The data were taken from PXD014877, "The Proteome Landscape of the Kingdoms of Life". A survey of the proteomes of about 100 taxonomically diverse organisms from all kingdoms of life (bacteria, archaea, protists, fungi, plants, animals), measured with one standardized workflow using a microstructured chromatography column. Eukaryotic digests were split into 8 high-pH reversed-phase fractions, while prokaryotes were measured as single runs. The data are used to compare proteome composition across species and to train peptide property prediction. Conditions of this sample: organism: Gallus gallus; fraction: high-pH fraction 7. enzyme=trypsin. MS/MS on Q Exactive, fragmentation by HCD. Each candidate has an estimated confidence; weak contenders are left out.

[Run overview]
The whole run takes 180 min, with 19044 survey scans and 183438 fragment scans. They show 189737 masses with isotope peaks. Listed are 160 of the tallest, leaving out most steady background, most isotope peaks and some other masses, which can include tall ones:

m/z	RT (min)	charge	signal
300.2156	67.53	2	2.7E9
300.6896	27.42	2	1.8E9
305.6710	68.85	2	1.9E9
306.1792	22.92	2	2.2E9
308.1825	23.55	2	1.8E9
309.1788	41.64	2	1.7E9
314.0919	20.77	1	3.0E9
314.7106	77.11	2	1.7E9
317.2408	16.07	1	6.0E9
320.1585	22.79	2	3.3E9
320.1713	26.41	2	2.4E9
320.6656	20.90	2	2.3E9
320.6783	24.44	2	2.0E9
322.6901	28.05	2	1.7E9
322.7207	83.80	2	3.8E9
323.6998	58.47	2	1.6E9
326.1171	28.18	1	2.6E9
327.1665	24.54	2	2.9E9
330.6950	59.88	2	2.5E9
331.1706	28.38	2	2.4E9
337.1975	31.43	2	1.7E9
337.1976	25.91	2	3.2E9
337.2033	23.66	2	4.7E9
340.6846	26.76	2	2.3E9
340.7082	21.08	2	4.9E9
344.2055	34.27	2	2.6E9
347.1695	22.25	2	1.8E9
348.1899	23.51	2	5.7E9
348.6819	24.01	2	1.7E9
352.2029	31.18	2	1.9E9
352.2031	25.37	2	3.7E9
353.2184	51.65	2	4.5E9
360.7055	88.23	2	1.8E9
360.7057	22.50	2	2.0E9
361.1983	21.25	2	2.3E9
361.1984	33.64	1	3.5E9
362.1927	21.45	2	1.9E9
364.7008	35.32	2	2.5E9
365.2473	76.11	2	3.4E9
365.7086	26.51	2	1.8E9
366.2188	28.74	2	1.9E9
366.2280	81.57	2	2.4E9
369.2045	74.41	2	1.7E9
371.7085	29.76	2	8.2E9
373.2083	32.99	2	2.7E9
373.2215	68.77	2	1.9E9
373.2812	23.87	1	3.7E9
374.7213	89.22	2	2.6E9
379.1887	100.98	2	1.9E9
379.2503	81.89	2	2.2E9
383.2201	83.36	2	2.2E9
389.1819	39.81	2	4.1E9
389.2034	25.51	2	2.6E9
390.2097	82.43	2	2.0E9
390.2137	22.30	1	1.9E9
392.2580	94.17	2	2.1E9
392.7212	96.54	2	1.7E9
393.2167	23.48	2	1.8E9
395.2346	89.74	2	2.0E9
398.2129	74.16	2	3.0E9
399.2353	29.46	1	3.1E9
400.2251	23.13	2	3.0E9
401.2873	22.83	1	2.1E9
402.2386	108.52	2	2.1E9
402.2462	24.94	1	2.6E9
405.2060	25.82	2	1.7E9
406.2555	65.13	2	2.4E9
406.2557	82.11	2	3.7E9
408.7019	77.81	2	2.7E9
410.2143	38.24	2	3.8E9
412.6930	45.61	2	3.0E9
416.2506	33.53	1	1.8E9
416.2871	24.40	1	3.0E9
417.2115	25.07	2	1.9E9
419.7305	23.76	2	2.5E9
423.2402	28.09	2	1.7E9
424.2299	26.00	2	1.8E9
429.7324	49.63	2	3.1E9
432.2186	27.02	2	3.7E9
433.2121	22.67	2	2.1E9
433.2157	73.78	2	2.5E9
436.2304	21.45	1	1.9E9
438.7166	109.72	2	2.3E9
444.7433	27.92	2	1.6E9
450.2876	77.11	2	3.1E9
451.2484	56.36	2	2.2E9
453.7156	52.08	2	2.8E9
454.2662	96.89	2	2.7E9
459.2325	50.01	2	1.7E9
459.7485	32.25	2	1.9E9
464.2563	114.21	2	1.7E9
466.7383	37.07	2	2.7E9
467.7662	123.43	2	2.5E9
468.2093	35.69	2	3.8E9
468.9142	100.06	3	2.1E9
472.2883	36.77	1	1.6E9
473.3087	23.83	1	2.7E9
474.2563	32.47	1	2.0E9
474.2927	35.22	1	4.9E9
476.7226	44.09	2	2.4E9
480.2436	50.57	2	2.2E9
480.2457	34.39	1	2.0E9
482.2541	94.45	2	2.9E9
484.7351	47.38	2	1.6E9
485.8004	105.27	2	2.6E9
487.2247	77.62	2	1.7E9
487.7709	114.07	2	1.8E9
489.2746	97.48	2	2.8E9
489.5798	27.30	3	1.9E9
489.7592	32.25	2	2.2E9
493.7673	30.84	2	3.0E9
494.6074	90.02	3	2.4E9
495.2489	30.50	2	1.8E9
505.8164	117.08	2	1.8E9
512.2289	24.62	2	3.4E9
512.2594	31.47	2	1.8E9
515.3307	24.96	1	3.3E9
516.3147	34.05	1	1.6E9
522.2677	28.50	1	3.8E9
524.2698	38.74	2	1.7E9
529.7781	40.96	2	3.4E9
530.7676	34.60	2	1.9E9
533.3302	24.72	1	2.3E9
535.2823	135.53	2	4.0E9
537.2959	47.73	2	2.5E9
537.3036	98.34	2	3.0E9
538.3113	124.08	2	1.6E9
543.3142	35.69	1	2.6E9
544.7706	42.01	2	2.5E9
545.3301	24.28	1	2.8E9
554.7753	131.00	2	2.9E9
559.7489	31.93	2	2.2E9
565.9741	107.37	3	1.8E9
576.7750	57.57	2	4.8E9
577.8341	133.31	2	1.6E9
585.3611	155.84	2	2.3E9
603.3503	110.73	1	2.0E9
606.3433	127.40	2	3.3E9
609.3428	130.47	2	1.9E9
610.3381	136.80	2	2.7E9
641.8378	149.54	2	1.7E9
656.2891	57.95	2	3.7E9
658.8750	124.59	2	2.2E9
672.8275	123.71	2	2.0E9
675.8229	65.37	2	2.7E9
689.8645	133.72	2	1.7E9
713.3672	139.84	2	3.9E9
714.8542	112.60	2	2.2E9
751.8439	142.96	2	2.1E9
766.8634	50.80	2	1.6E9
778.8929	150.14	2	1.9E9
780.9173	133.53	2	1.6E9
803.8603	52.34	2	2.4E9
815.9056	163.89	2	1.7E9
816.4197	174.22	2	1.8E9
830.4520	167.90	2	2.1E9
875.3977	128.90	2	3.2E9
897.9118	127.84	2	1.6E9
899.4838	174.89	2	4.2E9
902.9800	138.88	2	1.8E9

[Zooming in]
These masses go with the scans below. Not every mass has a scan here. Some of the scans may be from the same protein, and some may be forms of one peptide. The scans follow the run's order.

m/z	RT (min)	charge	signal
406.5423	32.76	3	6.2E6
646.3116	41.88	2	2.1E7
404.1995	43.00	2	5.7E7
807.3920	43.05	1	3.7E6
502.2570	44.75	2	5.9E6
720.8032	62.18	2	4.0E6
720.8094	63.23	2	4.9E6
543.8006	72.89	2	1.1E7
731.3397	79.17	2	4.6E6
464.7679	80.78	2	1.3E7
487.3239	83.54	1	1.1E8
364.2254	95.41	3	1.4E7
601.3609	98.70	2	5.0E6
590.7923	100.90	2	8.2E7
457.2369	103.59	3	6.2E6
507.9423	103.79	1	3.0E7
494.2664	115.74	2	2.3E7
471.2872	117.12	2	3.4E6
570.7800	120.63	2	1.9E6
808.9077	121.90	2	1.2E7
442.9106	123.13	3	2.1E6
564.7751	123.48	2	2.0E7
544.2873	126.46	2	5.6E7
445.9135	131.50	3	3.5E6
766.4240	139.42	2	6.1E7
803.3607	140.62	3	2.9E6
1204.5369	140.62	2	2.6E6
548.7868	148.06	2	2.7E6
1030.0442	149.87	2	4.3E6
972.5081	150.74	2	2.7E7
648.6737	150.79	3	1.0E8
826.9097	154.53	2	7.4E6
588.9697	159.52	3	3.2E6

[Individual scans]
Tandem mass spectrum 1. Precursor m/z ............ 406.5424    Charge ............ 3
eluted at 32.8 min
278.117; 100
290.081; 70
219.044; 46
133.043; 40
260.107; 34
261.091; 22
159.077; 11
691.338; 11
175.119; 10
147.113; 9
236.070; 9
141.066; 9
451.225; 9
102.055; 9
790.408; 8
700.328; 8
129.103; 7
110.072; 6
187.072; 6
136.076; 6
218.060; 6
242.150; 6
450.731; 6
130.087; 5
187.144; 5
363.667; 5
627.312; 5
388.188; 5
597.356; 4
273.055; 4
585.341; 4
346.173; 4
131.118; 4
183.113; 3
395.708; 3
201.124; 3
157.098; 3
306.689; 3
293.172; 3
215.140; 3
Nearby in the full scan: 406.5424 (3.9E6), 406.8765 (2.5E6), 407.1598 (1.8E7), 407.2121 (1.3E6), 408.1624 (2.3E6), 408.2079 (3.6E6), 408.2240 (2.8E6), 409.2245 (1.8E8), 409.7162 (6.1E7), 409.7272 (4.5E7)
Top hit: GELQVSDK(+57.02)ER
Estimated confidence: 35%
Lower-ranked matches: another sequence or form, 65%
Source protein: Ribosome maturation protein SBDS (SBDS, Q5ZIY4), if the peptide is right
Fragment assignments: {"102.055": "Imm-E", "159.077": "a2+", "175.119": "y1+", "187.072": "b2+", "346.173": "y5++", "395.708": "y6++", "450.731": "y7-H2O++", "451.225": "y7-NH3++", "691.338": "y5+", "790.408": "y6+"}

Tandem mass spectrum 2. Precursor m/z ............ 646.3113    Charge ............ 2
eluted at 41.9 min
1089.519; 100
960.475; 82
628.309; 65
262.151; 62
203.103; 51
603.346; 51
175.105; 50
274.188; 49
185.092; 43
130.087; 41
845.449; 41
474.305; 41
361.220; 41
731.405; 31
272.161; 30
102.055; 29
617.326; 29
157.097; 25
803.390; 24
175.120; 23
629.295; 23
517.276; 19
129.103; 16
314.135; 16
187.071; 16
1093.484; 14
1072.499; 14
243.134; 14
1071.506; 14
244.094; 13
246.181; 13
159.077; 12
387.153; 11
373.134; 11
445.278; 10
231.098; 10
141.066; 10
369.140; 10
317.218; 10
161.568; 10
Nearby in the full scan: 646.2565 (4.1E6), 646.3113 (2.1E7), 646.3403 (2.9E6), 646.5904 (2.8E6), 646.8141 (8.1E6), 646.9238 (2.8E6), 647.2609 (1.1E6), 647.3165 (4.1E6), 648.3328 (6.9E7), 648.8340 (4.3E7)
Top hit: TTEDNQELVSR
Estimated confidence: 99%
Lower-ranked matches: n/a
Source protein: Autophagy related 16 like 2 (ATG16L2, A0A8V0ZYB6)
Fragment assignments: {"102.055": "Imm-E", "175.105": "a2+", "175.120": "y1+", "185.092": "b2-H2O+", "203.103": "b2+", "231.098": "internal-TE", "243.134": "internal-EL", "262.151": "y2+", "314.135": "b3-H2O+", "361.220": "y3+", "474.305": "y4+", "603.346": "y5+", "731.405": "y6+", "845.449": "y7+", "960.475": "y8+", "1071.506": "y9-H2O+", "1072.499": "y9-NH3+", "1089.519": "y9+"}

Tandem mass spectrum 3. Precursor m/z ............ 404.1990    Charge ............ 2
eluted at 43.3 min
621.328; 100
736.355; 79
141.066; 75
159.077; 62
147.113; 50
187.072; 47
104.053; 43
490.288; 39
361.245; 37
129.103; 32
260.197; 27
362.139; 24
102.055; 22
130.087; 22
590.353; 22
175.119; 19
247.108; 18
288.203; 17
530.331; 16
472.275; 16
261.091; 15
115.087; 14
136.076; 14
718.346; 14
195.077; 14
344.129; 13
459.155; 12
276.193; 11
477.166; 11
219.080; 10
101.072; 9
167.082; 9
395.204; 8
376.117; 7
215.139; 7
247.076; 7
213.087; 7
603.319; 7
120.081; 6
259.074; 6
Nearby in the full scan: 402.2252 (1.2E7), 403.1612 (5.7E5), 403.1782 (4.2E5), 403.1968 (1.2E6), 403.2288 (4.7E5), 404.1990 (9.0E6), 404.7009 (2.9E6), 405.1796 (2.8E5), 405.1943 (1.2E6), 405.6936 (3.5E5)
Top hit: ADMETLK
Estimated confidence: 98%
Lower-ranked matches: n/a
Source protein: Mitochondrial proton/calcium exchanger protein (LETM1, Q5ZK33)
Fragment assignments: {"102.055": "Imm-E", "104.053": "Imm-M", "129.103": "y1-H2O+", "130.087": "y1-NH3+", "147.113": "y1+", "159.077": "a2+", "187.072": "b2+", "215.139": "internal-TL", "219.080": "internal-DM-CO", "247.076": "internal-DM", "260.197": "y2+", "261.091": "internal-ME", "344.129": "internal-MET-H2O", "361.245": "y3+", "362.139": "internal-MET", "376.117": "internal-DME", "472.275": "y4-H2O+", "477.166": "internal-DMET", "490.288": "y4+", "603.319": "y5-H2O+", "621.328": "y5+", "718.346": "y6-H2O+", "736.355": "y6+"}

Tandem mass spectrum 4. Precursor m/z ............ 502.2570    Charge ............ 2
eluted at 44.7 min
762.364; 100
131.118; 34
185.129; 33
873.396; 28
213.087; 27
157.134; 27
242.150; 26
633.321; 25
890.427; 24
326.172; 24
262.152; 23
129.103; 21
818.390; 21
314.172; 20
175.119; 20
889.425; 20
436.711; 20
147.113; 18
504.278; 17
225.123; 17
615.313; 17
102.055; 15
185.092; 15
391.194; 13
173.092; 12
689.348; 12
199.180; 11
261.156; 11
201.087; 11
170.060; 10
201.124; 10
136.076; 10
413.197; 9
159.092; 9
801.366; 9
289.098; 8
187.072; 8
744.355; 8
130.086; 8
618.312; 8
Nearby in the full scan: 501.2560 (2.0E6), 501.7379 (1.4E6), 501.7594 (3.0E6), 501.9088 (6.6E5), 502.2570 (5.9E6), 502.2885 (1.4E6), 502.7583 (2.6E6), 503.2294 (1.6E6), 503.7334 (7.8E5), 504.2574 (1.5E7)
Top hit: IAEALDENK isolated at M+1
Estimated confidence: 90%
Lower-ranked matches: n/a
Source protein: Mitochondrial proton/calcium exchanger protein (LETM1, Q5ZK33)
Fragment assignments: {"102.055": "Imm-E", "129.103": "y1-H2O+", "130.086": "y1-NH3+", "147.113": "y1+", "157.134": "a2+", "185.129": "b2+", "261.156": "y2+", "314.172": "b3+", "618.312": "y5+", "689.348": "y6+", "801.366": "y7-NH3+", "818.390": "y7+", "889.425": "y8+"}
Probable second peptide in the scan: LQEELESR/2 at m/z 502.26, with y1+ 175.119, b2+ 242.150, y2+ 262.152, y3+ 391.194, y4+ 504.278, y5+ 633.321, y6+ 762.364, y7+ 890.427

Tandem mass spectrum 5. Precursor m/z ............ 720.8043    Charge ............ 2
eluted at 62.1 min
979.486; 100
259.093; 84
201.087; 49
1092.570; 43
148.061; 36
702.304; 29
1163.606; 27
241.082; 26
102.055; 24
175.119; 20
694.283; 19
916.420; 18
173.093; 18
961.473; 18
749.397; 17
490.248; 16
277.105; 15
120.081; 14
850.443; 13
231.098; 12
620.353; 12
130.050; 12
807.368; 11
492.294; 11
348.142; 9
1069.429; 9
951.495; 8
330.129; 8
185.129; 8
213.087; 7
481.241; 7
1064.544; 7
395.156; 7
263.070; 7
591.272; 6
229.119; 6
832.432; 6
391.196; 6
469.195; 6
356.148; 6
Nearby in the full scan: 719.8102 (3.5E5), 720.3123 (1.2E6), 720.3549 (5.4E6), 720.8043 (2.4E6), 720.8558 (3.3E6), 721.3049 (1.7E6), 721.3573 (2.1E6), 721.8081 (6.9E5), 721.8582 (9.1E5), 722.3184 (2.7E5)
Top hit: EEIDM(+15.99)LSDAC(+57.02)NK
Estimated confidence: 90%
Lower-ranked matches: n/a
Source protein: Mitochondrial proton/calcium exchanger protein (LETM1, Q5ZK33)
Fragment assignments: {"102.055": "a1+", "231.098": "a2+", "241.082": "b2-H2O+", "259.093": "b2+", "469.195": "b4-H2O+", "694.283": "y6+", "807.368": "y7+", "1069.429": "y9+"}

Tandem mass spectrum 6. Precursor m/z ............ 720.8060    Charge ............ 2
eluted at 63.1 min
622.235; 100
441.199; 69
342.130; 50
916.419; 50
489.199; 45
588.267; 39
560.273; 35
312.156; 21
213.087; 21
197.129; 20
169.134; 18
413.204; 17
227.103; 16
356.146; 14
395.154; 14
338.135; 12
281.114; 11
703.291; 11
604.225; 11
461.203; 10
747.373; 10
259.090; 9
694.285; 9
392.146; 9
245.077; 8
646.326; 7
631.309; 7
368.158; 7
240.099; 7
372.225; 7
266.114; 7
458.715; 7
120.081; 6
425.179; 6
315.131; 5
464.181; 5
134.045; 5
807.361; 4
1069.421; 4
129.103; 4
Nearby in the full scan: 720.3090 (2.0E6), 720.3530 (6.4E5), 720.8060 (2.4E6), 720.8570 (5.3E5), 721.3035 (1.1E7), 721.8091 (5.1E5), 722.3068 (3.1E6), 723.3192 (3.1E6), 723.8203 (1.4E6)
The same precursor as scan 5. The peaks in common include scan 5's b2+, y6+, y7+ and y9+.
Top hit: EEIDM(+15.99)LSDAC(+57.02)NK
Estimated confidence: 90%
Lower-ranked matches: n/a
Source protein: Mitochondrial proton/calcium exchanger protein (LETM1, Q5ZK33)
Fragment assignments: {"129.103": "y1-H2O+", "259.090": "b2+", "694.285": "y6+", "807.361": "y7+", "1069.421": "y9+"}

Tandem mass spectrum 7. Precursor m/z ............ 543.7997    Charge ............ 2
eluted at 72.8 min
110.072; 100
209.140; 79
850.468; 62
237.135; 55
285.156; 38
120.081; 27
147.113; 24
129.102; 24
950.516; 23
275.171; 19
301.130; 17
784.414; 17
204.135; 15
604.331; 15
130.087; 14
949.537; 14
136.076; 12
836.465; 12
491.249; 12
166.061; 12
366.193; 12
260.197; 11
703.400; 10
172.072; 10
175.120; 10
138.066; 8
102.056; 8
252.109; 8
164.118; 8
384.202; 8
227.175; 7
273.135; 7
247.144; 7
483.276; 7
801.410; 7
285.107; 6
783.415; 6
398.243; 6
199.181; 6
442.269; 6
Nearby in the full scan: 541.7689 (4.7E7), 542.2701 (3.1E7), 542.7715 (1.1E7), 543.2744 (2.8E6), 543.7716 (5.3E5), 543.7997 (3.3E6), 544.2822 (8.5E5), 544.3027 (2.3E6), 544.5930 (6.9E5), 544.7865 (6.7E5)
Top hit: HVFVLSEAGK
Estimated confidence: 99%
Lower-ranked matches: n/a
Source protein: Vacuolar fusion protein MON1 homolog A (MON1A, Q5ZIH2) (or a close relative)
Fragment assignments: {"102.056": "Imm-E", "110.072": "Imm-H", "120.081": "Imm-F", "129.102": "y1-H2O+", "130.087": "y1-NH3+", "147.113": "y1+", "204.135": "y2+", "209.140": "a2+", "237.135": "b2+", "247.144": "internal-VF", "275.171": "y3+", "366.193": "b3-H2O+", "384.202": "b3+", "483.276": "b4+", "491.249": "y5+", "604.331": "y6+", "703.400": "y7+", "850.468": "y8+", "949.537": "y9+"}

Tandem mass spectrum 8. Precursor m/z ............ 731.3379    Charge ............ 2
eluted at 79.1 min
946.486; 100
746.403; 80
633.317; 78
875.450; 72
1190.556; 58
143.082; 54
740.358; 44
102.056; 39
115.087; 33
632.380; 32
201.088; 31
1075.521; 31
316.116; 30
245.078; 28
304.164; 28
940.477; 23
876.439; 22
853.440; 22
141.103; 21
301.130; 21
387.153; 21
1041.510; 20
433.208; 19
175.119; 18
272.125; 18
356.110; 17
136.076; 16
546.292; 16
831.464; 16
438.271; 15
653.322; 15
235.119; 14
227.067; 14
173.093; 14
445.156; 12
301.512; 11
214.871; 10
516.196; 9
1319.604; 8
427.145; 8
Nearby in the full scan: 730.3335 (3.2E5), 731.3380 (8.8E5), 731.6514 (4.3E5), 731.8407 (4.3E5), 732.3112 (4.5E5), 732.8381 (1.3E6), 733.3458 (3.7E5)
Top hit: AAEDEAELSLEER
Estimated confidence: 99%
Lower-ranked matches: n/a
Source protein: rRNA biogenesis protein RRP36 (NPAS4, A0A8V0ZDL1)
Fragment assignments: {"102.056": "Imm-E", "115.087": "a2+", "143.082": "b2+", "173.093": "internal-AE-CO", "175.119": "y1+", "201.088": "internal-AE", "227.067": "internal-ED-H2O", "245.078": "internal-ED", "272.125": "b3+", "304.164": "y2+", "316.116": "internal-AED", "387.153": "b4+", "433.208": "y3+", "445.156": "internal-AEDE", "516.196": "b5+", "546.292": "y4+", "633.317": "y5+", "746.403": "y6+", "875.450": "y7+", "946.486": "y8+", "1075.521": "y9+", "1190.556": "y10+", "1319.604": "y11+"}

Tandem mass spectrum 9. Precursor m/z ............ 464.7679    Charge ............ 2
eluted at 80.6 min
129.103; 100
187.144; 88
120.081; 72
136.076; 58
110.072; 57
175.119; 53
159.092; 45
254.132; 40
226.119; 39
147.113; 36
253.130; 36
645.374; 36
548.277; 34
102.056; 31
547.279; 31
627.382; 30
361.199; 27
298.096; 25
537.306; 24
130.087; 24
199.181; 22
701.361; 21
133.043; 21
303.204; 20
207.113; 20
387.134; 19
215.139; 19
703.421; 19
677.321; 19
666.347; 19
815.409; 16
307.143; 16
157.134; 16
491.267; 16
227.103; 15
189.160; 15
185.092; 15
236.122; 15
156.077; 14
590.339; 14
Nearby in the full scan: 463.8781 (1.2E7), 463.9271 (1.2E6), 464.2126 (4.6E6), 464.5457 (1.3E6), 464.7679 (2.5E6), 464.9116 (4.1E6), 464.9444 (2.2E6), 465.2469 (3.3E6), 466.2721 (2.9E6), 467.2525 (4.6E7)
Top hit: PQLVALC(+57.02)K
Estimated confidence: 85%
Lower-ranked matches: another sequence or form, 15%
Source protein: Mitochondrial proton/calcium exchanger protein (LETM1, Q5ZK33) (or a close relative)
Fragment assignments: {"129.103": "y1-H2O+", "130.087": "y1-NH3+", "133.043": "Imm-C(cam)", "147.113": "y1+", "226.119": "b2+", "307.143": "y2+", "491.267": "y4+", "590.339": "y5+", "703.421": "y6+"}

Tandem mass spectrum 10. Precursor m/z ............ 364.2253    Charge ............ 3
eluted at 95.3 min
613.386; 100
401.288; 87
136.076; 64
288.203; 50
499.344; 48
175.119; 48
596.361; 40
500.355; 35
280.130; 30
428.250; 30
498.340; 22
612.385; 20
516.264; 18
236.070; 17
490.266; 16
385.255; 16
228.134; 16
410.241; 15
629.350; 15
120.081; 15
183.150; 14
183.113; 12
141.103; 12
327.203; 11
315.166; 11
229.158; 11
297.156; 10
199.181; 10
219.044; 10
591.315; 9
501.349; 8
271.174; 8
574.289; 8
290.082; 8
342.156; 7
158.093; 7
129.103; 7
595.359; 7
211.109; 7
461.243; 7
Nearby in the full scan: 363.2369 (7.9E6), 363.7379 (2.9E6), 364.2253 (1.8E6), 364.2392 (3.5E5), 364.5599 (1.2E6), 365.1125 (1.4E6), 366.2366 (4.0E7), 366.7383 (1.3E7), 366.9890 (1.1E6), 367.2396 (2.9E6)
Top hit: EK(+57.02)IYVLLR
Estimated confidence: 65%
Lower-ranked matches: E(+57.02)KIYVLLR, 5%; another sequence or form, 30%
The peaks do not settle the modification site.
Source protein: Enhancer of rudimentary homolog (erh, Q98874, Danio rerio) (or a close relative), if the peptide is right
Fragment assignments, assuming the first: {"136.076": "Imm-Y", "158.093": "y1-NH3+", "175.119": "y1+", "271.174": "y2-NH3+", "288.203": "y2+", "297.156": "b2-H2O+", "315.166": "b2+", "401.288": "y3+", "410.241": "b3-H2O+", "428.250": "b3+", "500.355": "y4+", "574.289": "b4-NH3+", "591.315": "b4+"}

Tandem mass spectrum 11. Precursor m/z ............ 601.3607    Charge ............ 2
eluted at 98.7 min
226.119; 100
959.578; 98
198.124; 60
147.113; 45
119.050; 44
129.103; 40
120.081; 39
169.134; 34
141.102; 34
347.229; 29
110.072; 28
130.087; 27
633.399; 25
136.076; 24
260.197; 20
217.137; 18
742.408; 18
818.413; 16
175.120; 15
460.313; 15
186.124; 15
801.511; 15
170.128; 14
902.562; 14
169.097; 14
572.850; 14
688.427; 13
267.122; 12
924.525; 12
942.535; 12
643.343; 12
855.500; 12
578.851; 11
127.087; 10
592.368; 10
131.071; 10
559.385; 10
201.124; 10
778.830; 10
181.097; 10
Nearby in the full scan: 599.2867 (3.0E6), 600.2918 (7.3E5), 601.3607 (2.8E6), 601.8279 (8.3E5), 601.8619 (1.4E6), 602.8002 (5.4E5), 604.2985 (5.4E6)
Top hit: GK(+57.02)GTLEVLSLK
Estimated confidence: 70%
Lower-ranked matches: another sequence or form, 30%
Source protein: Ribosome maturation protein SBDS (SBDS, Q5ZIY4), if the peptide is right
Fragment assignments: {"129.103": "y1-H2O+", "130.087": "y1-NH3+", "147.113": "y1+", "201.124": "internal-LS", "226.119": "b2-NH3+", "260.197": "y2+", "347.229": "y3+", "460.313": "y4+", "559.385": "y5+", "572.850": "y10++", "592.368": "p-H2O++", "643.343": "b6+", "688.427": "y6+", "742.408": "b7+", "801.511": "y7+", "855.500": "b8+", "902.562": "y8+", "924.525": "b9-H2O+", "942.535": "b9+", "959.578": "y9+"}

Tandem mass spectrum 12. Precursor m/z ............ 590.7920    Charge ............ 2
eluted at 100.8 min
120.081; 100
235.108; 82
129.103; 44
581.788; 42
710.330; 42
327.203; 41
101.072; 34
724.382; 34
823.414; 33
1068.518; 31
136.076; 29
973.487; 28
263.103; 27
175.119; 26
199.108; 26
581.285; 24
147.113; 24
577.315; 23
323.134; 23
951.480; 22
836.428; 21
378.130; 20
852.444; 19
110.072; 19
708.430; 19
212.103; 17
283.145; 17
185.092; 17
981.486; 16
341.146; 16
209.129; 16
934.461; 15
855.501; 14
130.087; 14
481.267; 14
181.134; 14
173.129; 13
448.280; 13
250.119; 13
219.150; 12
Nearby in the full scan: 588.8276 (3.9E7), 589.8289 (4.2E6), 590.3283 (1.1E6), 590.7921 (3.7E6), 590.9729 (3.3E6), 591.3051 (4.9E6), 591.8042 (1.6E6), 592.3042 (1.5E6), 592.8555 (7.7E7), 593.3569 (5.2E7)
Top hit: QTQLEQMFR
Estimated confidence: 99%
Lower-ranked matches: n/a
Source protein: Ribosome maturation protein SBDS (SBDS, Q5ZIY4)
Fragment assignments: {"101.072": "a1+", "120.081": "Imm-F", "175.119": "y1+", "212.103": "b2-H2O+", "341.146": "b3-NH3+", "581.285": "y4+", "581.788": "p-H2O++", "710.330": "y5+", "823.414": "y6+", "951.480": "y7+"}

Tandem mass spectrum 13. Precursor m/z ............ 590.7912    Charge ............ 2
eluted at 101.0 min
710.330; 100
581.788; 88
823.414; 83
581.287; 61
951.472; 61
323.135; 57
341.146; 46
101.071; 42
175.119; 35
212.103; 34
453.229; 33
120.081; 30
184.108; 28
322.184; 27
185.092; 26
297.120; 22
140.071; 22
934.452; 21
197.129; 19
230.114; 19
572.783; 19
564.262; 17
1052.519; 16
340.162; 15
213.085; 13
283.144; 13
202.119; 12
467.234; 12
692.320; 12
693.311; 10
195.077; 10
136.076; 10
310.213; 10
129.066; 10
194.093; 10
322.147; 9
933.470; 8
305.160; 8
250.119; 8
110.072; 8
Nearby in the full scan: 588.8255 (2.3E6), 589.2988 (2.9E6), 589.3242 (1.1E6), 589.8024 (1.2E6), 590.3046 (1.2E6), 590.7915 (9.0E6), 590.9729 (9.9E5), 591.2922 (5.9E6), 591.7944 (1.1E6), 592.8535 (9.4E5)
The same precursor as scan 12 and at about the same time. Recurring here: that scan's y1+, y4+, y5+, y6+ and y7+.
Top hit: QTQLEQMFR
Estimated confidence: 99%
Lower-ranked matches: n/a
Source protein: Ribosome maturation protein SBDS (SBDS, Q5ZIY4)
Fragment assignments: {"101.071": "a1+", "120.081": "Imm-F", "175.119": "y1+", "202.119": "a2+", "212.103": "b2-H2O+", "213.085": "b2-NH3+", "230.114": "b2+", "305.160": "y2-NH3+", "322.184": "y2+", "340.162": "b3-H2O+", "341.146": "b3-NH3+", "453.229": "y3+", "467.234": "y7-H2O++", "564.262": "y4-NH3+", "581.287": "y4+", "581.788": "p-H2O++", "692.320": "y5-H2O+", "710.330": "y5+", "823.414": "y6+", "933.470": "y7-H2O+", "934.452": "y7-NH3+", "951.472": "y7+", "1052.519": "y8+"}

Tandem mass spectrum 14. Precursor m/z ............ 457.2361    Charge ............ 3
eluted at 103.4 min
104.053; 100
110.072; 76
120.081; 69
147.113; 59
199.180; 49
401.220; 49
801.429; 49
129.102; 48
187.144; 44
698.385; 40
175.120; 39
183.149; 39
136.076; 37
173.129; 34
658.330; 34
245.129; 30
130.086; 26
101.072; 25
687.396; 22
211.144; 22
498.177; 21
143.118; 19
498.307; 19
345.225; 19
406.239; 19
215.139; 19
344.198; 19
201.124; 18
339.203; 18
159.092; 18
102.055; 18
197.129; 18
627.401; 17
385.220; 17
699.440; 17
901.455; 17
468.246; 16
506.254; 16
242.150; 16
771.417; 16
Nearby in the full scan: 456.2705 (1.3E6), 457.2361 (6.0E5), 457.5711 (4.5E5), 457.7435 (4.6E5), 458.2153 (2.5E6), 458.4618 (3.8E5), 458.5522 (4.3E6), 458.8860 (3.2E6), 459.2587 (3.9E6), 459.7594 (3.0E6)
Top hit: MPLQELC(+57.02)LHTK
Estimated confidence: 99%
Lower-ranked matches: n/a
Source protein: 3'-5' RNA helicase YTHDC2 (YTHDC2, A0A8V0Y1J8)
Fragment assignments: {"101.072": "Imm-Q", "102.055": "Imm-E", "104.053": "Imm-M", "110.072": "Imm-H", "129.102": "y1-H2O+", "130.086": "y1-NH3+", "147.113": "y1+", "339.203": "internal-PLQ", "385.220": "y3+", "468.246": "internal-PLQE", "498.307": "y4+", "506.254": "y8-NH3++", "658.330": "y5+", "771.417": "y6+"}

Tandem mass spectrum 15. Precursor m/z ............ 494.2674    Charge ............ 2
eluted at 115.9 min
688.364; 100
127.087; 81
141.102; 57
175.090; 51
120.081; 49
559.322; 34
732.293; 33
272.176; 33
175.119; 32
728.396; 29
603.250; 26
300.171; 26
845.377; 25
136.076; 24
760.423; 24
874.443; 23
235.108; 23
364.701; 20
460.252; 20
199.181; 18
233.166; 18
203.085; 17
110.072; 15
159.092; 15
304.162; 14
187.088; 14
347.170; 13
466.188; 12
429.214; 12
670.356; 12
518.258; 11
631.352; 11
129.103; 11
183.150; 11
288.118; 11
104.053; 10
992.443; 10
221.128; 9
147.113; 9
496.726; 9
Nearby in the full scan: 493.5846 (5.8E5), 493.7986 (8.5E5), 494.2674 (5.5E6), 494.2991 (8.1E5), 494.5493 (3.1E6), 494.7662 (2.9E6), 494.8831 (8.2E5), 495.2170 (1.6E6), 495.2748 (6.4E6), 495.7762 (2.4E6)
Top hit: LWEVLGDR
Estimated confidence: 98%
Lower-ranked matches: n/a
Source protein: Autophagy related 16 like 2 (ATG16L2, A0A8V0ZYB6)
Fragment assignments: {"159.092": "Imm-W", "175.119": "y1+", "272.176": "a2+", "300.171": "b2+", "347.170": "y3+", "429.214": "b3+", "460.252": "y4+", "559.322": "y5+", "670.356": "y6-H2O+", "688.364": "y6+", "874.443": "y7+"}

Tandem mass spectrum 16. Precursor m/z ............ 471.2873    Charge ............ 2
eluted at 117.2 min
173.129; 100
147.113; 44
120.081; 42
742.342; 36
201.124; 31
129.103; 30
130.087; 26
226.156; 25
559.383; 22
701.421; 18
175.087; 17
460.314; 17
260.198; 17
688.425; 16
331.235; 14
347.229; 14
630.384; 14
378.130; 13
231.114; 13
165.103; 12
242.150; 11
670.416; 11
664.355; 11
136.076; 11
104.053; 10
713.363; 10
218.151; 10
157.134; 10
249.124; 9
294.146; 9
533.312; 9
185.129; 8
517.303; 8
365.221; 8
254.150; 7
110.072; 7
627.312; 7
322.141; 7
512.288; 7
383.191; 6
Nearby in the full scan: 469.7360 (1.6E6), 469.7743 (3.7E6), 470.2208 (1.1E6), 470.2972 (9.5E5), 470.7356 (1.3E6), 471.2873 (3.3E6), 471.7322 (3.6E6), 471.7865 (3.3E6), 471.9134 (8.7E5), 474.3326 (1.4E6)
Top hit: GT(-18.01)LEVLSLK
Estimated confidence: 85%
Lower-ranked matches: another sequence or form, 15%
Source protein: Ribosome maturation protein SBDS (SBDS, Q5ZIY4)
Fragment assignments: {"129.103": "y1-H2O+", "130.087": "y1-NH3+", "147.113": "y1+", "226.156": "a3+", "254.150": "b3+", "260.198": "y2+", "347.229": "y3+", "383.191": "b4+", "460.314": "y4+", "559.383": "y5+", "670.416": "y6-H2O+", "688.425": "y6+"}

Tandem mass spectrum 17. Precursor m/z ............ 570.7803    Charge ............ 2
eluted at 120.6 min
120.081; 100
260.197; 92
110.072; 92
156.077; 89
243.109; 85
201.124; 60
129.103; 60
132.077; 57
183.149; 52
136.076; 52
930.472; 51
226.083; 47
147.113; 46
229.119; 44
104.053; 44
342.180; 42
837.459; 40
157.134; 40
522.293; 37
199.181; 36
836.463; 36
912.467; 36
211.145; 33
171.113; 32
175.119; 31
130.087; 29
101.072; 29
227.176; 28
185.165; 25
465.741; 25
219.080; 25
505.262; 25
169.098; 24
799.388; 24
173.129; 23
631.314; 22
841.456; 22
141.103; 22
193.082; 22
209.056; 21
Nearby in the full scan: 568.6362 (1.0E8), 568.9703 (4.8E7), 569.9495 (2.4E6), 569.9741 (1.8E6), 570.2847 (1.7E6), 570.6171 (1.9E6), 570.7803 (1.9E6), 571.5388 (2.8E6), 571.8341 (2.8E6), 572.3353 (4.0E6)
Top hit: MPLQELC(+57.02)LH
Estimated confidence: 80%
Lower-ranked matches: another sequence or form, 20%
Source protein: 3'-5' RNA helicase YTHDC2 (YTHDC2, A0A8V0Y1J8), if the peptide is right
Fragment assignments: {"101.072": "Imm-Q", "104.053": "Imm-M", "110.072": "Imm-H", "156.077": "y1+", "342.180": "b3+", "505.262": "y8++", "799.388": "y6+", "912.467": "y7+"}

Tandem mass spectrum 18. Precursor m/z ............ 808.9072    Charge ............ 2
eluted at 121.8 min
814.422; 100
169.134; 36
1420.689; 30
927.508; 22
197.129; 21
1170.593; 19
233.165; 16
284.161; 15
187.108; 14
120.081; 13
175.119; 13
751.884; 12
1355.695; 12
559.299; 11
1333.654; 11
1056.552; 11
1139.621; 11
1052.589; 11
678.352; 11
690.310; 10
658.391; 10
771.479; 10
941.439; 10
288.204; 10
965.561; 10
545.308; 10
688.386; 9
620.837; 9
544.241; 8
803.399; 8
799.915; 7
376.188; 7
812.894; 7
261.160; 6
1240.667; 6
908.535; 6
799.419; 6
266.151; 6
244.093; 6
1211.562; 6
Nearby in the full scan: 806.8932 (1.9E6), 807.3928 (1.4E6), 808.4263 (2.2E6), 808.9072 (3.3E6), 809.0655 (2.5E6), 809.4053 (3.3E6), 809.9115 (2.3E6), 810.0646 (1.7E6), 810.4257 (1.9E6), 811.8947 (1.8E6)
Top hit: PVSYNELPSAPTWR
Estimated confidence: 99%
Lower-ranked matches: n/a
Source protein: 3'-5' RNA helicase YTHDC2 (YTHDC2, A0A8V0Y1J8)
Fragment assignments: {"169.134": "a2+", "175.119": "y1+", "187.108": "internal-VS", "197.129": "b2+", "244.093": "internal-NE", "266.151": "b3-H2O+", "284.161": "b3+", "544.241": "b5-NH3+", "559.299": "y4+", "690.310": "b6+", "803.399": "b7+", "814.422": "y7+", "927.508": "y8+", "1056.552": "y9+", "1170.593": "y10+", "1333.654": "y11+", "1420.689": "y12+"}

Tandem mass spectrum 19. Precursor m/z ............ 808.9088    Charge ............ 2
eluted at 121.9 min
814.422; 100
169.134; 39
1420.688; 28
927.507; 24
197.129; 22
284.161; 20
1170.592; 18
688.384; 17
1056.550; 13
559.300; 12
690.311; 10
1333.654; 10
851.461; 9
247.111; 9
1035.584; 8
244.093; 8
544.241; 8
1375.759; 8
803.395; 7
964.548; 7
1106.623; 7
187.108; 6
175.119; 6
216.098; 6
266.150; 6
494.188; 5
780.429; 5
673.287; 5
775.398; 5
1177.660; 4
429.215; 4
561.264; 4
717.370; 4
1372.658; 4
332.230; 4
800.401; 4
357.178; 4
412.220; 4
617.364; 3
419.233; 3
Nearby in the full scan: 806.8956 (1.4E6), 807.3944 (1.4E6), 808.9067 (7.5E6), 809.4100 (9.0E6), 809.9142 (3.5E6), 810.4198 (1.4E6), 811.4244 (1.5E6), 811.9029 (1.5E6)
The same precursor as scan 18 and at about the same time. Shared peaks include scan 18's y1+, y4+, y7+, y8+, y9+, y10+, y11+ and y12+.
Top hit: PVSYNELPSAPTWR
Estimated confidence: 99%
Lower-ranked matches: n/a
Source protein: 3'-5' RNA helicase YTHDC2 (YTHDC2, A0A8V0Y1J8)
Fragment assignments: {"169.134": "a2+", "175.119": "y1+", "187.108": "internal-VS", "197.129": "b2+", "216.098": "internal-NE-CO", "244.093": "internal-NE", "266.150": "b3-H2O+", "284.161": "b3+", "357.178": "internal-NEL", "429.215": "b4-H2O+", "494.188": "internal-SYNE", "544.241": "b5-NH3+", "559.300": "y4+", "561.264": "b5+", "673.287": "b6-NH3+", "690.311": "b6+", "717.370": "y6+", "775.398": "a7+", "800.401": "p-NH3++", "803.395": "b7+", "814.422": "y7+", "927.507": "y8+", "1056.550": "y9+", "1170.592": "y10+", "1333.654": "y11+", "1420.688": "y12+"}

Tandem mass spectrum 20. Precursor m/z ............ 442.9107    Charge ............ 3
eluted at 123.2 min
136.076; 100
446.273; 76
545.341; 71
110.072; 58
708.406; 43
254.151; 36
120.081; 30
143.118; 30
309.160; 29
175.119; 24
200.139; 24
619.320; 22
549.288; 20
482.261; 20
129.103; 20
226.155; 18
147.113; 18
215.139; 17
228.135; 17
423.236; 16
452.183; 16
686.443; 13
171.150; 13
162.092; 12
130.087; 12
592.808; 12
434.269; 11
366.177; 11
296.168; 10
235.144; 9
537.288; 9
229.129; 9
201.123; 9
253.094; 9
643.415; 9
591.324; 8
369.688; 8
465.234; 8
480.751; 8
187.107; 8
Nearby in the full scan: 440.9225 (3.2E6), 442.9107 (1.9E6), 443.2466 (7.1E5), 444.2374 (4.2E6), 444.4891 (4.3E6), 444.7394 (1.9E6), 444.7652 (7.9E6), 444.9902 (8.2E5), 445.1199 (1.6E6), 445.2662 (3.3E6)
Top hit: no peptide assigned

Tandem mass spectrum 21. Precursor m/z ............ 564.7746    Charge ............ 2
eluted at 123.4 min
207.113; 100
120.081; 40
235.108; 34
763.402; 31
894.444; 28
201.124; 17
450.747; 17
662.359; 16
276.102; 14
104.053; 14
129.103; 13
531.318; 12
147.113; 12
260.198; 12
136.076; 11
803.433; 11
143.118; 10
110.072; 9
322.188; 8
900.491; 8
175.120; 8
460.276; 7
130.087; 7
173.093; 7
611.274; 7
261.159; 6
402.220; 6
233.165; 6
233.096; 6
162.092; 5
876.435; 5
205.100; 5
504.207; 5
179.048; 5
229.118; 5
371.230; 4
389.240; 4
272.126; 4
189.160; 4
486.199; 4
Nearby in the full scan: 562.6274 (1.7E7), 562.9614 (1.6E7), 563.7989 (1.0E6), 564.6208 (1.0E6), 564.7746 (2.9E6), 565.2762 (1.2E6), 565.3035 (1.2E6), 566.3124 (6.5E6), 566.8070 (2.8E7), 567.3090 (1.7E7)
Top hit: AFM(+15.99)TMAAEIK
Estimated confidence: 99%
Lower-ranked matches: n/a
Source protein: RAB1A, member RAS oncogene family (rab1ab, Q7ZSZ0, Danio rerio) (or a close relative)
Fragment assignments: {"104.053": "Imm-M", "120.081": "Imm-F", "129.103": "y1-H2O+", "130.087": "y1-NH3+", "147.113": "y1+", "260.198": "y2+", "272.126": "internal-AAE", "371.230": "y3-H2O+", "389.240": "y3+", "460.276": "y4+", "531.318": "y5+", "662.359": "y6+", "763.402": "y7+"}

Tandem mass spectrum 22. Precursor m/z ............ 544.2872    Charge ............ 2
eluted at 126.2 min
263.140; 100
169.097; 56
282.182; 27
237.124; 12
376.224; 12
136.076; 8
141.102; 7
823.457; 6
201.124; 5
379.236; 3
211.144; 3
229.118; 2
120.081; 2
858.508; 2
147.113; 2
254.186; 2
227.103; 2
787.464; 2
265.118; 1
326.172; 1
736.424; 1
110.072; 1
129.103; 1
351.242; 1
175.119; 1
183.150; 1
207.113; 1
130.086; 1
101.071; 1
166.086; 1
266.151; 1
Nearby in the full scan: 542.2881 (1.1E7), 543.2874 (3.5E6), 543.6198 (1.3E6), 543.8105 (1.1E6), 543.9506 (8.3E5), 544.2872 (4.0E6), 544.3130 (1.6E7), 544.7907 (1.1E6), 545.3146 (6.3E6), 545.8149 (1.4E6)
Top hit: TYSFLDTIK
Estimated confidence: 90%
Lower-ranked matches: n/a
Source protein: rRNA biogenesis protein RRP36 (NPAS4, A0A8V0ZDL1)
Fragment assignments: {"120.081": "Imm-F", "129.103": "y1-H2O+", "130.086": "y1-NH3+", "136.076": "Imm-Y", "147.113": "y1+", "237.124": "a2+", "265.118": "b2+", "736.424": "y6+", "823.457": "y7+"}

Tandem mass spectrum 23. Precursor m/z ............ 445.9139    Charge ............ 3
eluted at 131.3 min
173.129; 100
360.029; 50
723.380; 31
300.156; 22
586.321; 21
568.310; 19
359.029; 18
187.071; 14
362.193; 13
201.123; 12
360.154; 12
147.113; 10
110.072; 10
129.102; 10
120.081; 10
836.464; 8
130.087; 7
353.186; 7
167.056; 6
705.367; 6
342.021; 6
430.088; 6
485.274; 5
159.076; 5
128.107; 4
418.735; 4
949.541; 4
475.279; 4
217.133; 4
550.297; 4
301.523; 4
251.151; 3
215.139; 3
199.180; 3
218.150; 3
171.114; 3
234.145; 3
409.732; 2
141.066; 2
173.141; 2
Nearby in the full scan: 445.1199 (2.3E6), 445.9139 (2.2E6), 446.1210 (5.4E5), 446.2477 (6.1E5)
Top hit: no peptide assigned

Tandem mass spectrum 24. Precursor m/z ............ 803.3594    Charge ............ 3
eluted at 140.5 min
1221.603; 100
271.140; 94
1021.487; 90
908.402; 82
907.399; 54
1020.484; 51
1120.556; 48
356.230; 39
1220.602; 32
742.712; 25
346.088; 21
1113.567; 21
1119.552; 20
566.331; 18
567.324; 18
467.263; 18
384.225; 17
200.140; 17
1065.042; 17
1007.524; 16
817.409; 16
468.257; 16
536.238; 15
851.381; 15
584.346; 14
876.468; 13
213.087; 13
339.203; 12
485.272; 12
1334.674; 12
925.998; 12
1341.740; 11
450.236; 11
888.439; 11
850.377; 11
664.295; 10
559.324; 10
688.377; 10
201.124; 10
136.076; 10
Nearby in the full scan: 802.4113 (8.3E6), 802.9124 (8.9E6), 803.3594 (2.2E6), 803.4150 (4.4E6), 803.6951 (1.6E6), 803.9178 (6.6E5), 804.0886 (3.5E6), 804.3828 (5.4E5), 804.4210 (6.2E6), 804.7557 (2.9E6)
Top hit: DDDIEVLADETSDTAEETSPVR isolated at M+1
Estimated confidence: 60%
Lower-ranked matches: another sequence or form, 40%
Source protein: Autophagy related 16 like 2 (ATG16L2, A0A8V0ZYB6), if the peptide is right
Fragment assignments: {"346.088": "b3+", "559.324": "y5+", "817.409": "y7+", "888.439": "y8+"}

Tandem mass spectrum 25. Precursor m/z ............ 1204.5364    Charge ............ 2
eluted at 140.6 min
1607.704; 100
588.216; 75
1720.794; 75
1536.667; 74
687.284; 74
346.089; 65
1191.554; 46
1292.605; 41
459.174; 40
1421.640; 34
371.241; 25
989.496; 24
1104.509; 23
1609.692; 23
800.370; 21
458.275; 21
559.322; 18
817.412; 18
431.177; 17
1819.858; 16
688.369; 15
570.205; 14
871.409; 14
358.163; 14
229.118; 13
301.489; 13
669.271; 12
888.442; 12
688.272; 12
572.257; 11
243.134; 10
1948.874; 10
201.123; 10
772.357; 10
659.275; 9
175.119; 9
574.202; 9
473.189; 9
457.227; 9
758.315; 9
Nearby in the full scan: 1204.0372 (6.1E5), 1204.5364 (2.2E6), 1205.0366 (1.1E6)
Top hit: DDDIEVLADETSDTAEETSPVR isolated at M+1
Estimated confidence: 99%
Lower-ranked matches: n/a
Source protein: Autophagy related 16 like 2 (ATG16L2, A0A8V0ZYB6)
Fragment assignments: {"175.119": "y1+", "201.123": "internal-DI-CO", "229.118": "internal-DI", "243.134": "internal-IE", "346.089": "b3+", "358.163": "internal-DIE", "371.241": "y3+", "431.177": "a4+", "457.227": "internal-DIEV", "458.275": "y4+", "459.174": "b4+", "473.189": "internal-DDIE", "559.322": "y5+", "570.205": "b5-H2O+", "588.216": "b5+", "669.271": "b6-H2O+", "687.284": "b6+", "688.369": "y6+", "800.370": "b7+", "817.412": "y7+", "871.409": "b8+", "888.442": "y8+", "989.496": "y9+", "1104.509": "y10+", "1191.554": "y11+", "1292.605": "y12+", "1421.640": "y13+", "1536.667": "y14+", "1607.704": "y15+", "1720.794": "y16+", "1819.858": "y17+"}

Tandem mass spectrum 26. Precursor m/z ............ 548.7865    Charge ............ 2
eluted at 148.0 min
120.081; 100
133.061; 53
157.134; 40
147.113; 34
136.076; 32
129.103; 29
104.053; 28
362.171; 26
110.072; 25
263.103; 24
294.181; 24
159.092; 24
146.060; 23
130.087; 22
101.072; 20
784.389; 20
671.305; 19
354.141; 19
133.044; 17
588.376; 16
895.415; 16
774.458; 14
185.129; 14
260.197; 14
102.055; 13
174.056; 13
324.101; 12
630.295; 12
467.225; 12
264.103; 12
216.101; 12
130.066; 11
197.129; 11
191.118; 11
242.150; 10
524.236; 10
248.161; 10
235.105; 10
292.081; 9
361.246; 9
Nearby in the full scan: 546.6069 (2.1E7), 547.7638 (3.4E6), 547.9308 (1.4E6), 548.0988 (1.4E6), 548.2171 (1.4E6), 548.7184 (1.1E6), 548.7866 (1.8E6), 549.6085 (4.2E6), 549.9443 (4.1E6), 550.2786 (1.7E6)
Top hit: ALQLFDDFK
Estimated confidence: 99%
Lower-ranked matches: n/a
Source protein: Mediator of RNA polymerase II transcription subunit 25 (MED25, Q71SY5, Homo sapiens)
Fragment assignments: {"101.072": "Imm-Q", "120.081": "Imm-F", "129.103": "y1-H2O+", "130.087": "y1-NH3+", "147.113": "y1+", "157.134": "a2+", "185.129": "b2+", "294.181": "y2+", "524.236": "y4+", "671.305": "y5+", "784.389": "y6+", "895.415": "y7-NH3+"}

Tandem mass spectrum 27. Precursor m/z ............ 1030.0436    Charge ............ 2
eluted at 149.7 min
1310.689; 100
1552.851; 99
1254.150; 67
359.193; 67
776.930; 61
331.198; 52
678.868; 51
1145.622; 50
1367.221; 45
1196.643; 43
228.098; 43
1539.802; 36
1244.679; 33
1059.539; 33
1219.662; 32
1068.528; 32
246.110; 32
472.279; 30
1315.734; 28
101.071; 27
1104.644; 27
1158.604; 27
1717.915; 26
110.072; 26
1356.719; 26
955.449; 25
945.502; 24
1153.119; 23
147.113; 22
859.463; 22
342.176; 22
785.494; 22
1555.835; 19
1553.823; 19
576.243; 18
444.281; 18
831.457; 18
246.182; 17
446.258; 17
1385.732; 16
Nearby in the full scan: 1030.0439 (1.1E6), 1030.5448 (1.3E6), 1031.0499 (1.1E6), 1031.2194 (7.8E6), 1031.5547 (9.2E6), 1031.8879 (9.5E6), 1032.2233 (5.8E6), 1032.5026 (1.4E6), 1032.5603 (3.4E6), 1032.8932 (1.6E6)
Top hit: no reliable match

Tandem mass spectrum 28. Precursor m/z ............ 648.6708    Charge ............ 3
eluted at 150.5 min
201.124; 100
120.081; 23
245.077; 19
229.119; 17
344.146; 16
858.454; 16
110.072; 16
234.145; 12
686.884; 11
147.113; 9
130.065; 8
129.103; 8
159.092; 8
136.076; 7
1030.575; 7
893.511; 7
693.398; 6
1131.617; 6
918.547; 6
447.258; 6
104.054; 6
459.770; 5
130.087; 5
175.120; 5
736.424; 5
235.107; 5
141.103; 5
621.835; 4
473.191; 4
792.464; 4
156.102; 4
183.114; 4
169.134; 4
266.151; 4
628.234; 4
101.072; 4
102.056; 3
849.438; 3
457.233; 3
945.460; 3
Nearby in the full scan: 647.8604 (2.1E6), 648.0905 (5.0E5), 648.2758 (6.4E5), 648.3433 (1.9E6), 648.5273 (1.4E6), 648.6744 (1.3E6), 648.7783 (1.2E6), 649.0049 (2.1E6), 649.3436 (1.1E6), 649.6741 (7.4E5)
Top hit: DIDEVLQTHTVFVNVSK
Estimated confidence: 99%
Lower-ranked matches: n/a
Source protein: Ribosome maturation protein SBDS (SBDS, Q5ZIY4)
Fragment assignments: {"101.072": "Imm-Q", "102.056": "Imm-E", "110.072": "Imm-H", "120.081": "Imm-F", "129.103": "y1-H2O+", "130.087": "y1-NH3+", "147.113": "y1+", "201.124": "a2+", "229.119": "b2+", "234.145": "y2+", "245.077": "internal-DE", "344.146": "b3+", "447.258": "y4+", "457.233": "internal-IDEV", "473.191": "b4+", "621.835": "y11-NH3++", "686.884": "y12++", "693.398": "y6+", "736.424": "y13++", "792.464": "y7+", "858.454": "y15++", "893.511": "y8+", "1030.575": "y9+", "1131.617": "y10+"}

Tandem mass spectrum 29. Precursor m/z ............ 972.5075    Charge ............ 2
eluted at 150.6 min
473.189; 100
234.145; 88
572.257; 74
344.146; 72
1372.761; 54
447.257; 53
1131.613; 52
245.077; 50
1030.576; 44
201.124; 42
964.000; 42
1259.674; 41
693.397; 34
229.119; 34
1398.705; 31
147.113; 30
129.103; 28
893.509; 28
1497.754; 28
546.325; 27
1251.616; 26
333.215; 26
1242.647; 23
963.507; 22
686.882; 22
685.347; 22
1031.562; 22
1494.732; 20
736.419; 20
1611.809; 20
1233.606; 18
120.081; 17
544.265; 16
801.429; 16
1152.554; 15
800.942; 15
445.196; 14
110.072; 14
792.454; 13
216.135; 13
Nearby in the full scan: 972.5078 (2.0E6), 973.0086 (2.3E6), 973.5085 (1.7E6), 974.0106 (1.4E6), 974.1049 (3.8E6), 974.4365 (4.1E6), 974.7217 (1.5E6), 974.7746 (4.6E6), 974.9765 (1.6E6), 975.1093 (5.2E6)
Same neutral mass as scan 28, in a different charge state and at about the same time. Recurring here: that scan's y4+, y6+, y7+, y8+, y9+, y10+, y12++ and y13++.
Top hit: DIDEVLQTHTVFVNVSK
Estimated confidence: 99%
Lower-ranked matches: n/a
Source protein: Ribosome maturation protein SBDS (SBDS, Q5ZIY4)
Fragment assignments: {"110.072": "Imm-H", "120.081": "Imm-F", "129.103": "y1-H2O+", "147.113": "y1+", "201.124": "a2+", "216.135": "y2-H2O+", "229.119": "b2+", "234.145": "y2+", "245.077": "internal-DE", "333.215": "y3+", "344.146": "b3+", "445.196": "a4+", "447.257": "y4+", "473.189": "b4+", "544.265": "a5+", "546.325": "y5+", "572.257": "b5+", "685.347": "b6+", "686.882": "y12++", "693.397": "y6+", "736.419": "y13++", "792.454": "y7+", "800.942": "y14++", "893.509": "y8+", "963.507": "p-H2O++", "964.000": "p-NH3++", "1030.576": "y9+", "1131.613": "y10+", "1152.554": "b10+", "1233.606": "b11-H2O+", "1242.647": "y11-NH3+", "1251.616": "b11+", "1259.674": "y11+", "1372.761": "y12+", "1398.705": "b12+", "1497.754": "b13+", "1611.809": "b14+"}

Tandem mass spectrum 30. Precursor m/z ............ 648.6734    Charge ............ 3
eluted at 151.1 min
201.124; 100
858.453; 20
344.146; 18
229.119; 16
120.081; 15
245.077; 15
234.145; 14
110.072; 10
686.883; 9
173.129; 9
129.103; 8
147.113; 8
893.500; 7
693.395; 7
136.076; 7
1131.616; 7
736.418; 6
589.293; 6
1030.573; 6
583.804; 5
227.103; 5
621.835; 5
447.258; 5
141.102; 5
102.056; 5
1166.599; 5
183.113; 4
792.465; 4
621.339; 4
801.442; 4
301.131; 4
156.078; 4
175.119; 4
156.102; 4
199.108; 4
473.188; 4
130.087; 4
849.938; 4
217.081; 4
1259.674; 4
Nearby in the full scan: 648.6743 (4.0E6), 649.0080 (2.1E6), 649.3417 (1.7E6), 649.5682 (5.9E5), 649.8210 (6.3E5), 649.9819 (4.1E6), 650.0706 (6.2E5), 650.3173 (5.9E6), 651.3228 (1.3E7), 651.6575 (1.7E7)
The same neutral mass as scan 29, at another charge and at about the same time. The peaks in common include that scan's y4+, y6+, y7+, y9+, y10+, y11+, y12++ and y13++.
Top hit: DIDEVLQTHTVFVNVSK
Estimated confidence: 99%
Lower-ranked matches: n/a
Source protein: Ribosome maturation protein SBDS (SBDS, Q5ZIY4)
Fragment assignments: {"102.056": "Imm-E", "110.072": "Imm-H", "120.081": "Imm-F", "129.103": "y1-H2O+", "130.087": "y1-NH3+", "147.113": "y1+", "201.124": "a2+", "217.081": "internal-DE-CO", "229.119": "b2+", "234.145": "y2+", "245.077": "internal-DE", "344.146": "b3+", "447.258": "y4+", "473.188": "b4+", "621.339": "y11-H2O++", "621.835": "y11-NH3++", "686.883": "y12++", "693.395": "y6+", "736.418": "y13++", "792.465": "y7+", "849.938": "y15-NH3++", "858.453": "y15++", "1030.573": "y9+", "1131.616": "y10+", "1259.674": "y11+"}

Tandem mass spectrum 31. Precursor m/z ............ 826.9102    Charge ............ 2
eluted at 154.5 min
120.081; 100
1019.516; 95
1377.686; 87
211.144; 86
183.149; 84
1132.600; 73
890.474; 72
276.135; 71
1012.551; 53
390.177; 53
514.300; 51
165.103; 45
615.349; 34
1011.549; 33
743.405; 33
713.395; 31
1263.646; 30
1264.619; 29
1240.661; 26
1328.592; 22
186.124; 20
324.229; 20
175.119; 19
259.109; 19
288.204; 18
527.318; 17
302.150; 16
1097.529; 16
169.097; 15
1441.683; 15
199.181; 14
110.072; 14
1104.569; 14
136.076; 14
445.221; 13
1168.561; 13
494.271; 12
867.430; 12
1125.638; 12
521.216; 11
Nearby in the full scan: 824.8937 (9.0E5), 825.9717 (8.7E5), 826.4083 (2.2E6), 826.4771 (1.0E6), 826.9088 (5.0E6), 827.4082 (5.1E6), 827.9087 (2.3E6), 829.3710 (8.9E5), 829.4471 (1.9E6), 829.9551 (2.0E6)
Top hit: FQNMLEFQTPELR
Estimated confidence: 99%
Lower-ranked matches: n/a
Source protein: 3'-5' RNA helicase YTHDC2 (YTHDC2, A0A8V0Y1J8)
Fragment assignments: {"120.081": "Imm-F", "175.119": "y1+", "259.109": "b2-NH3+", "276.135": "b2+", "288.204": "y2+", "390.177": "b3+", "514.300": "y4+", "521.216": "b4+", "615.349": "y5+", "743.405": "y6+", "890.474": "y7+", "1019.516": "y8+", "1132.600": "y9+", "1263.646": "y10+", "1377.686": "y11+"}

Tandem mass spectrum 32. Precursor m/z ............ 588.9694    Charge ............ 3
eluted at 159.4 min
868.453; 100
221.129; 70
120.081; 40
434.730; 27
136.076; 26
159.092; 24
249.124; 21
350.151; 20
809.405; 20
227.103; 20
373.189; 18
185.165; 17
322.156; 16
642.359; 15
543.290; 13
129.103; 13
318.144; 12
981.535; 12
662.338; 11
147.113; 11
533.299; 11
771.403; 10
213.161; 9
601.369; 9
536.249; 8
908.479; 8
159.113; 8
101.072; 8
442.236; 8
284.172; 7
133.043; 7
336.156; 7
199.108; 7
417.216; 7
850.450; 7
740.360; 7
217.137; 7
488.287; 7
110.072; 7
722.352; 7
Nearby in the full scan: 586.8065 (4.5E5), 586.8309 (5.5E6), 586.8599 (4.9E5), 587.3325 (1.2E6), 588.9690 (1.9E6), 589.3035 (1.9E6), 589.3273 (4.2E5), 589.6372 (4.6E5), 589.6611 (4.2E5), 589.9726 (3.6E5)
Top hit: no peptide assigned

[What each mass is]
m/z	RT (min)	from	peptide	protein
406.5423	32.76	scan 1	GELQVSDK(+57.02)ER (only a guess)	SBDS, if the peptide is right
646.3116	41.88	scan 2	TTEDNQELVSR	ATG16L2
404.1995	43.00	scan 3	ADMETLK	LETM1
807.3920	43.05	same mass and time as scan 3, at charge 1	ADMETLK	LETM1
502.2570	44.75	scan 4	IAEALDENK isolated at M+1	LETM1
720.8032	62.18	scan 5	EEIDM(+15.99)LSDAC(+57.02)NK	LETM1
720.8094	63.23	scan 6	EEIDM(+15.99)LSDAC(+57.02)NK	LETM1
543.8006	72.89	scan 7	HVFVLSEAGK	MON1A (or a close relative)
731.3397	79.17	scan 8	AAEDEAELSLEER	NPAS4
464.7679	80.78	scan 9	PQLVALC(+57.02)K	LETM1 (or a close relative)
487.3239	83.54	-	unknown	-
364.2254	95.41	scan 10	EK(+57.02)IYVLLR (uncertain)	erh (or a close relative), if the peptide is right
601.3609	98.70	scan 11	GK(+57.02)GTLEVLSLK (uncertain)	SBDS, if the peptide is right
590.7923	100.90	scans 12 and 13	QTQLEQMFR	SBDS
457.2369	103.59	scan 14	MPLQELC(+57.02)LHTK	YTHDC2
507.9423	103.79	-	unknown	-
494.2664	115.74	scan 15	LWEVLGDR	ATG16L2
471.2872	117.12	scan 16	GT(-18.01)LEVLSLK	SBDS
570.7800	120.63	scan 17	MPLQELC(+57.02)LH (uncertain)	YTHDC2, if the peptide is right
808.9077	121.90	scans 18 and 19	PVSYNELPSAPTWR	YTHDC2
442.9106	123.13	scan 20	unknown	-
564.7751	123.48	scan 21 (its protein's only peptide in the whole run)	AFM(+15.99)TMAAEIK	rab1ab (or a close relative) (rests on one peptide)
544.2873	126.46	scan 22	TYSFLDTIK	NPAS4
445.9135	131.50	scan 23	unknown	-
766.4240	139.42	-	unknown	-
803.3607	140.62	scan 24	DDDIEVLADETSDTAEETSPVR isolated at M+1 (uncertain)	ATG16L2, if the peptide is right
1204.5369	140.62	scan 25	DDDIEVLADETSDTAEETSPVR isolated at M+1	ATG16L2
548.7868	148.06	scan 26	ALQLFDDFK	MED25
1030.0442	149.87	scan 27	unknown	-
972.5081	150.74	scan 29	DIDEVLQTHTVFVNVSK	SBDS
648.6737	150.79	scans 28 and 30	DIDEVLQTHTVFVNVSK	SBDS
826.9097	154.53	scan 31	FQNMLEFQTPELR	YTHDC2
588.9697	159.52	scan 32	unknown	-

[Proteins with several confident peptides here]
- Scans 2, 15 and 25: 3 peptides of Autophagy related 16 like 2 (ATG16L2, A0A8V0ZYB6). These scans cover residues 183-193, 238-259 and 365-372 of its 624 residues. Scan 24 may belong here too.
- Scans 3, 4, 5, 6 and 9: 4 peptides of Mitochondrial proton/calcium exchanger protein (LETM1, Q5ZK33). These scans cover residues 321-328, 532-538, 555-566 and 684-692 of its 752 residues. 1 of the peptides could also come from a close relative.
- Scans 8 and 22: 2 peptides of rRNA biogenesis protein RRP36 (NPAS4, A0A8V0ZDL1). These scans cover residues 21-33 and 114-122 of its 237 residues.
- Scans 12, 13, 16, 28, 29 and 30: 3 peptides of Ribosome maturation protein SBDS (SBDS, Q5ZIY4). These scans cover residues 46-62, 101-109 and 232-240 of its 250 residues. Scans 1 and 11 may belong here too.
- Scans 14, 18, 19 and 31: 3 peptides of 3'-5' RNA helicase YTHDC2 (YTHDC2, A0A8V0Y1J8). These scans cover residues 768-780, 782-792 and 1192-1205 of its 1439 residues. Scan 17 may belong here too.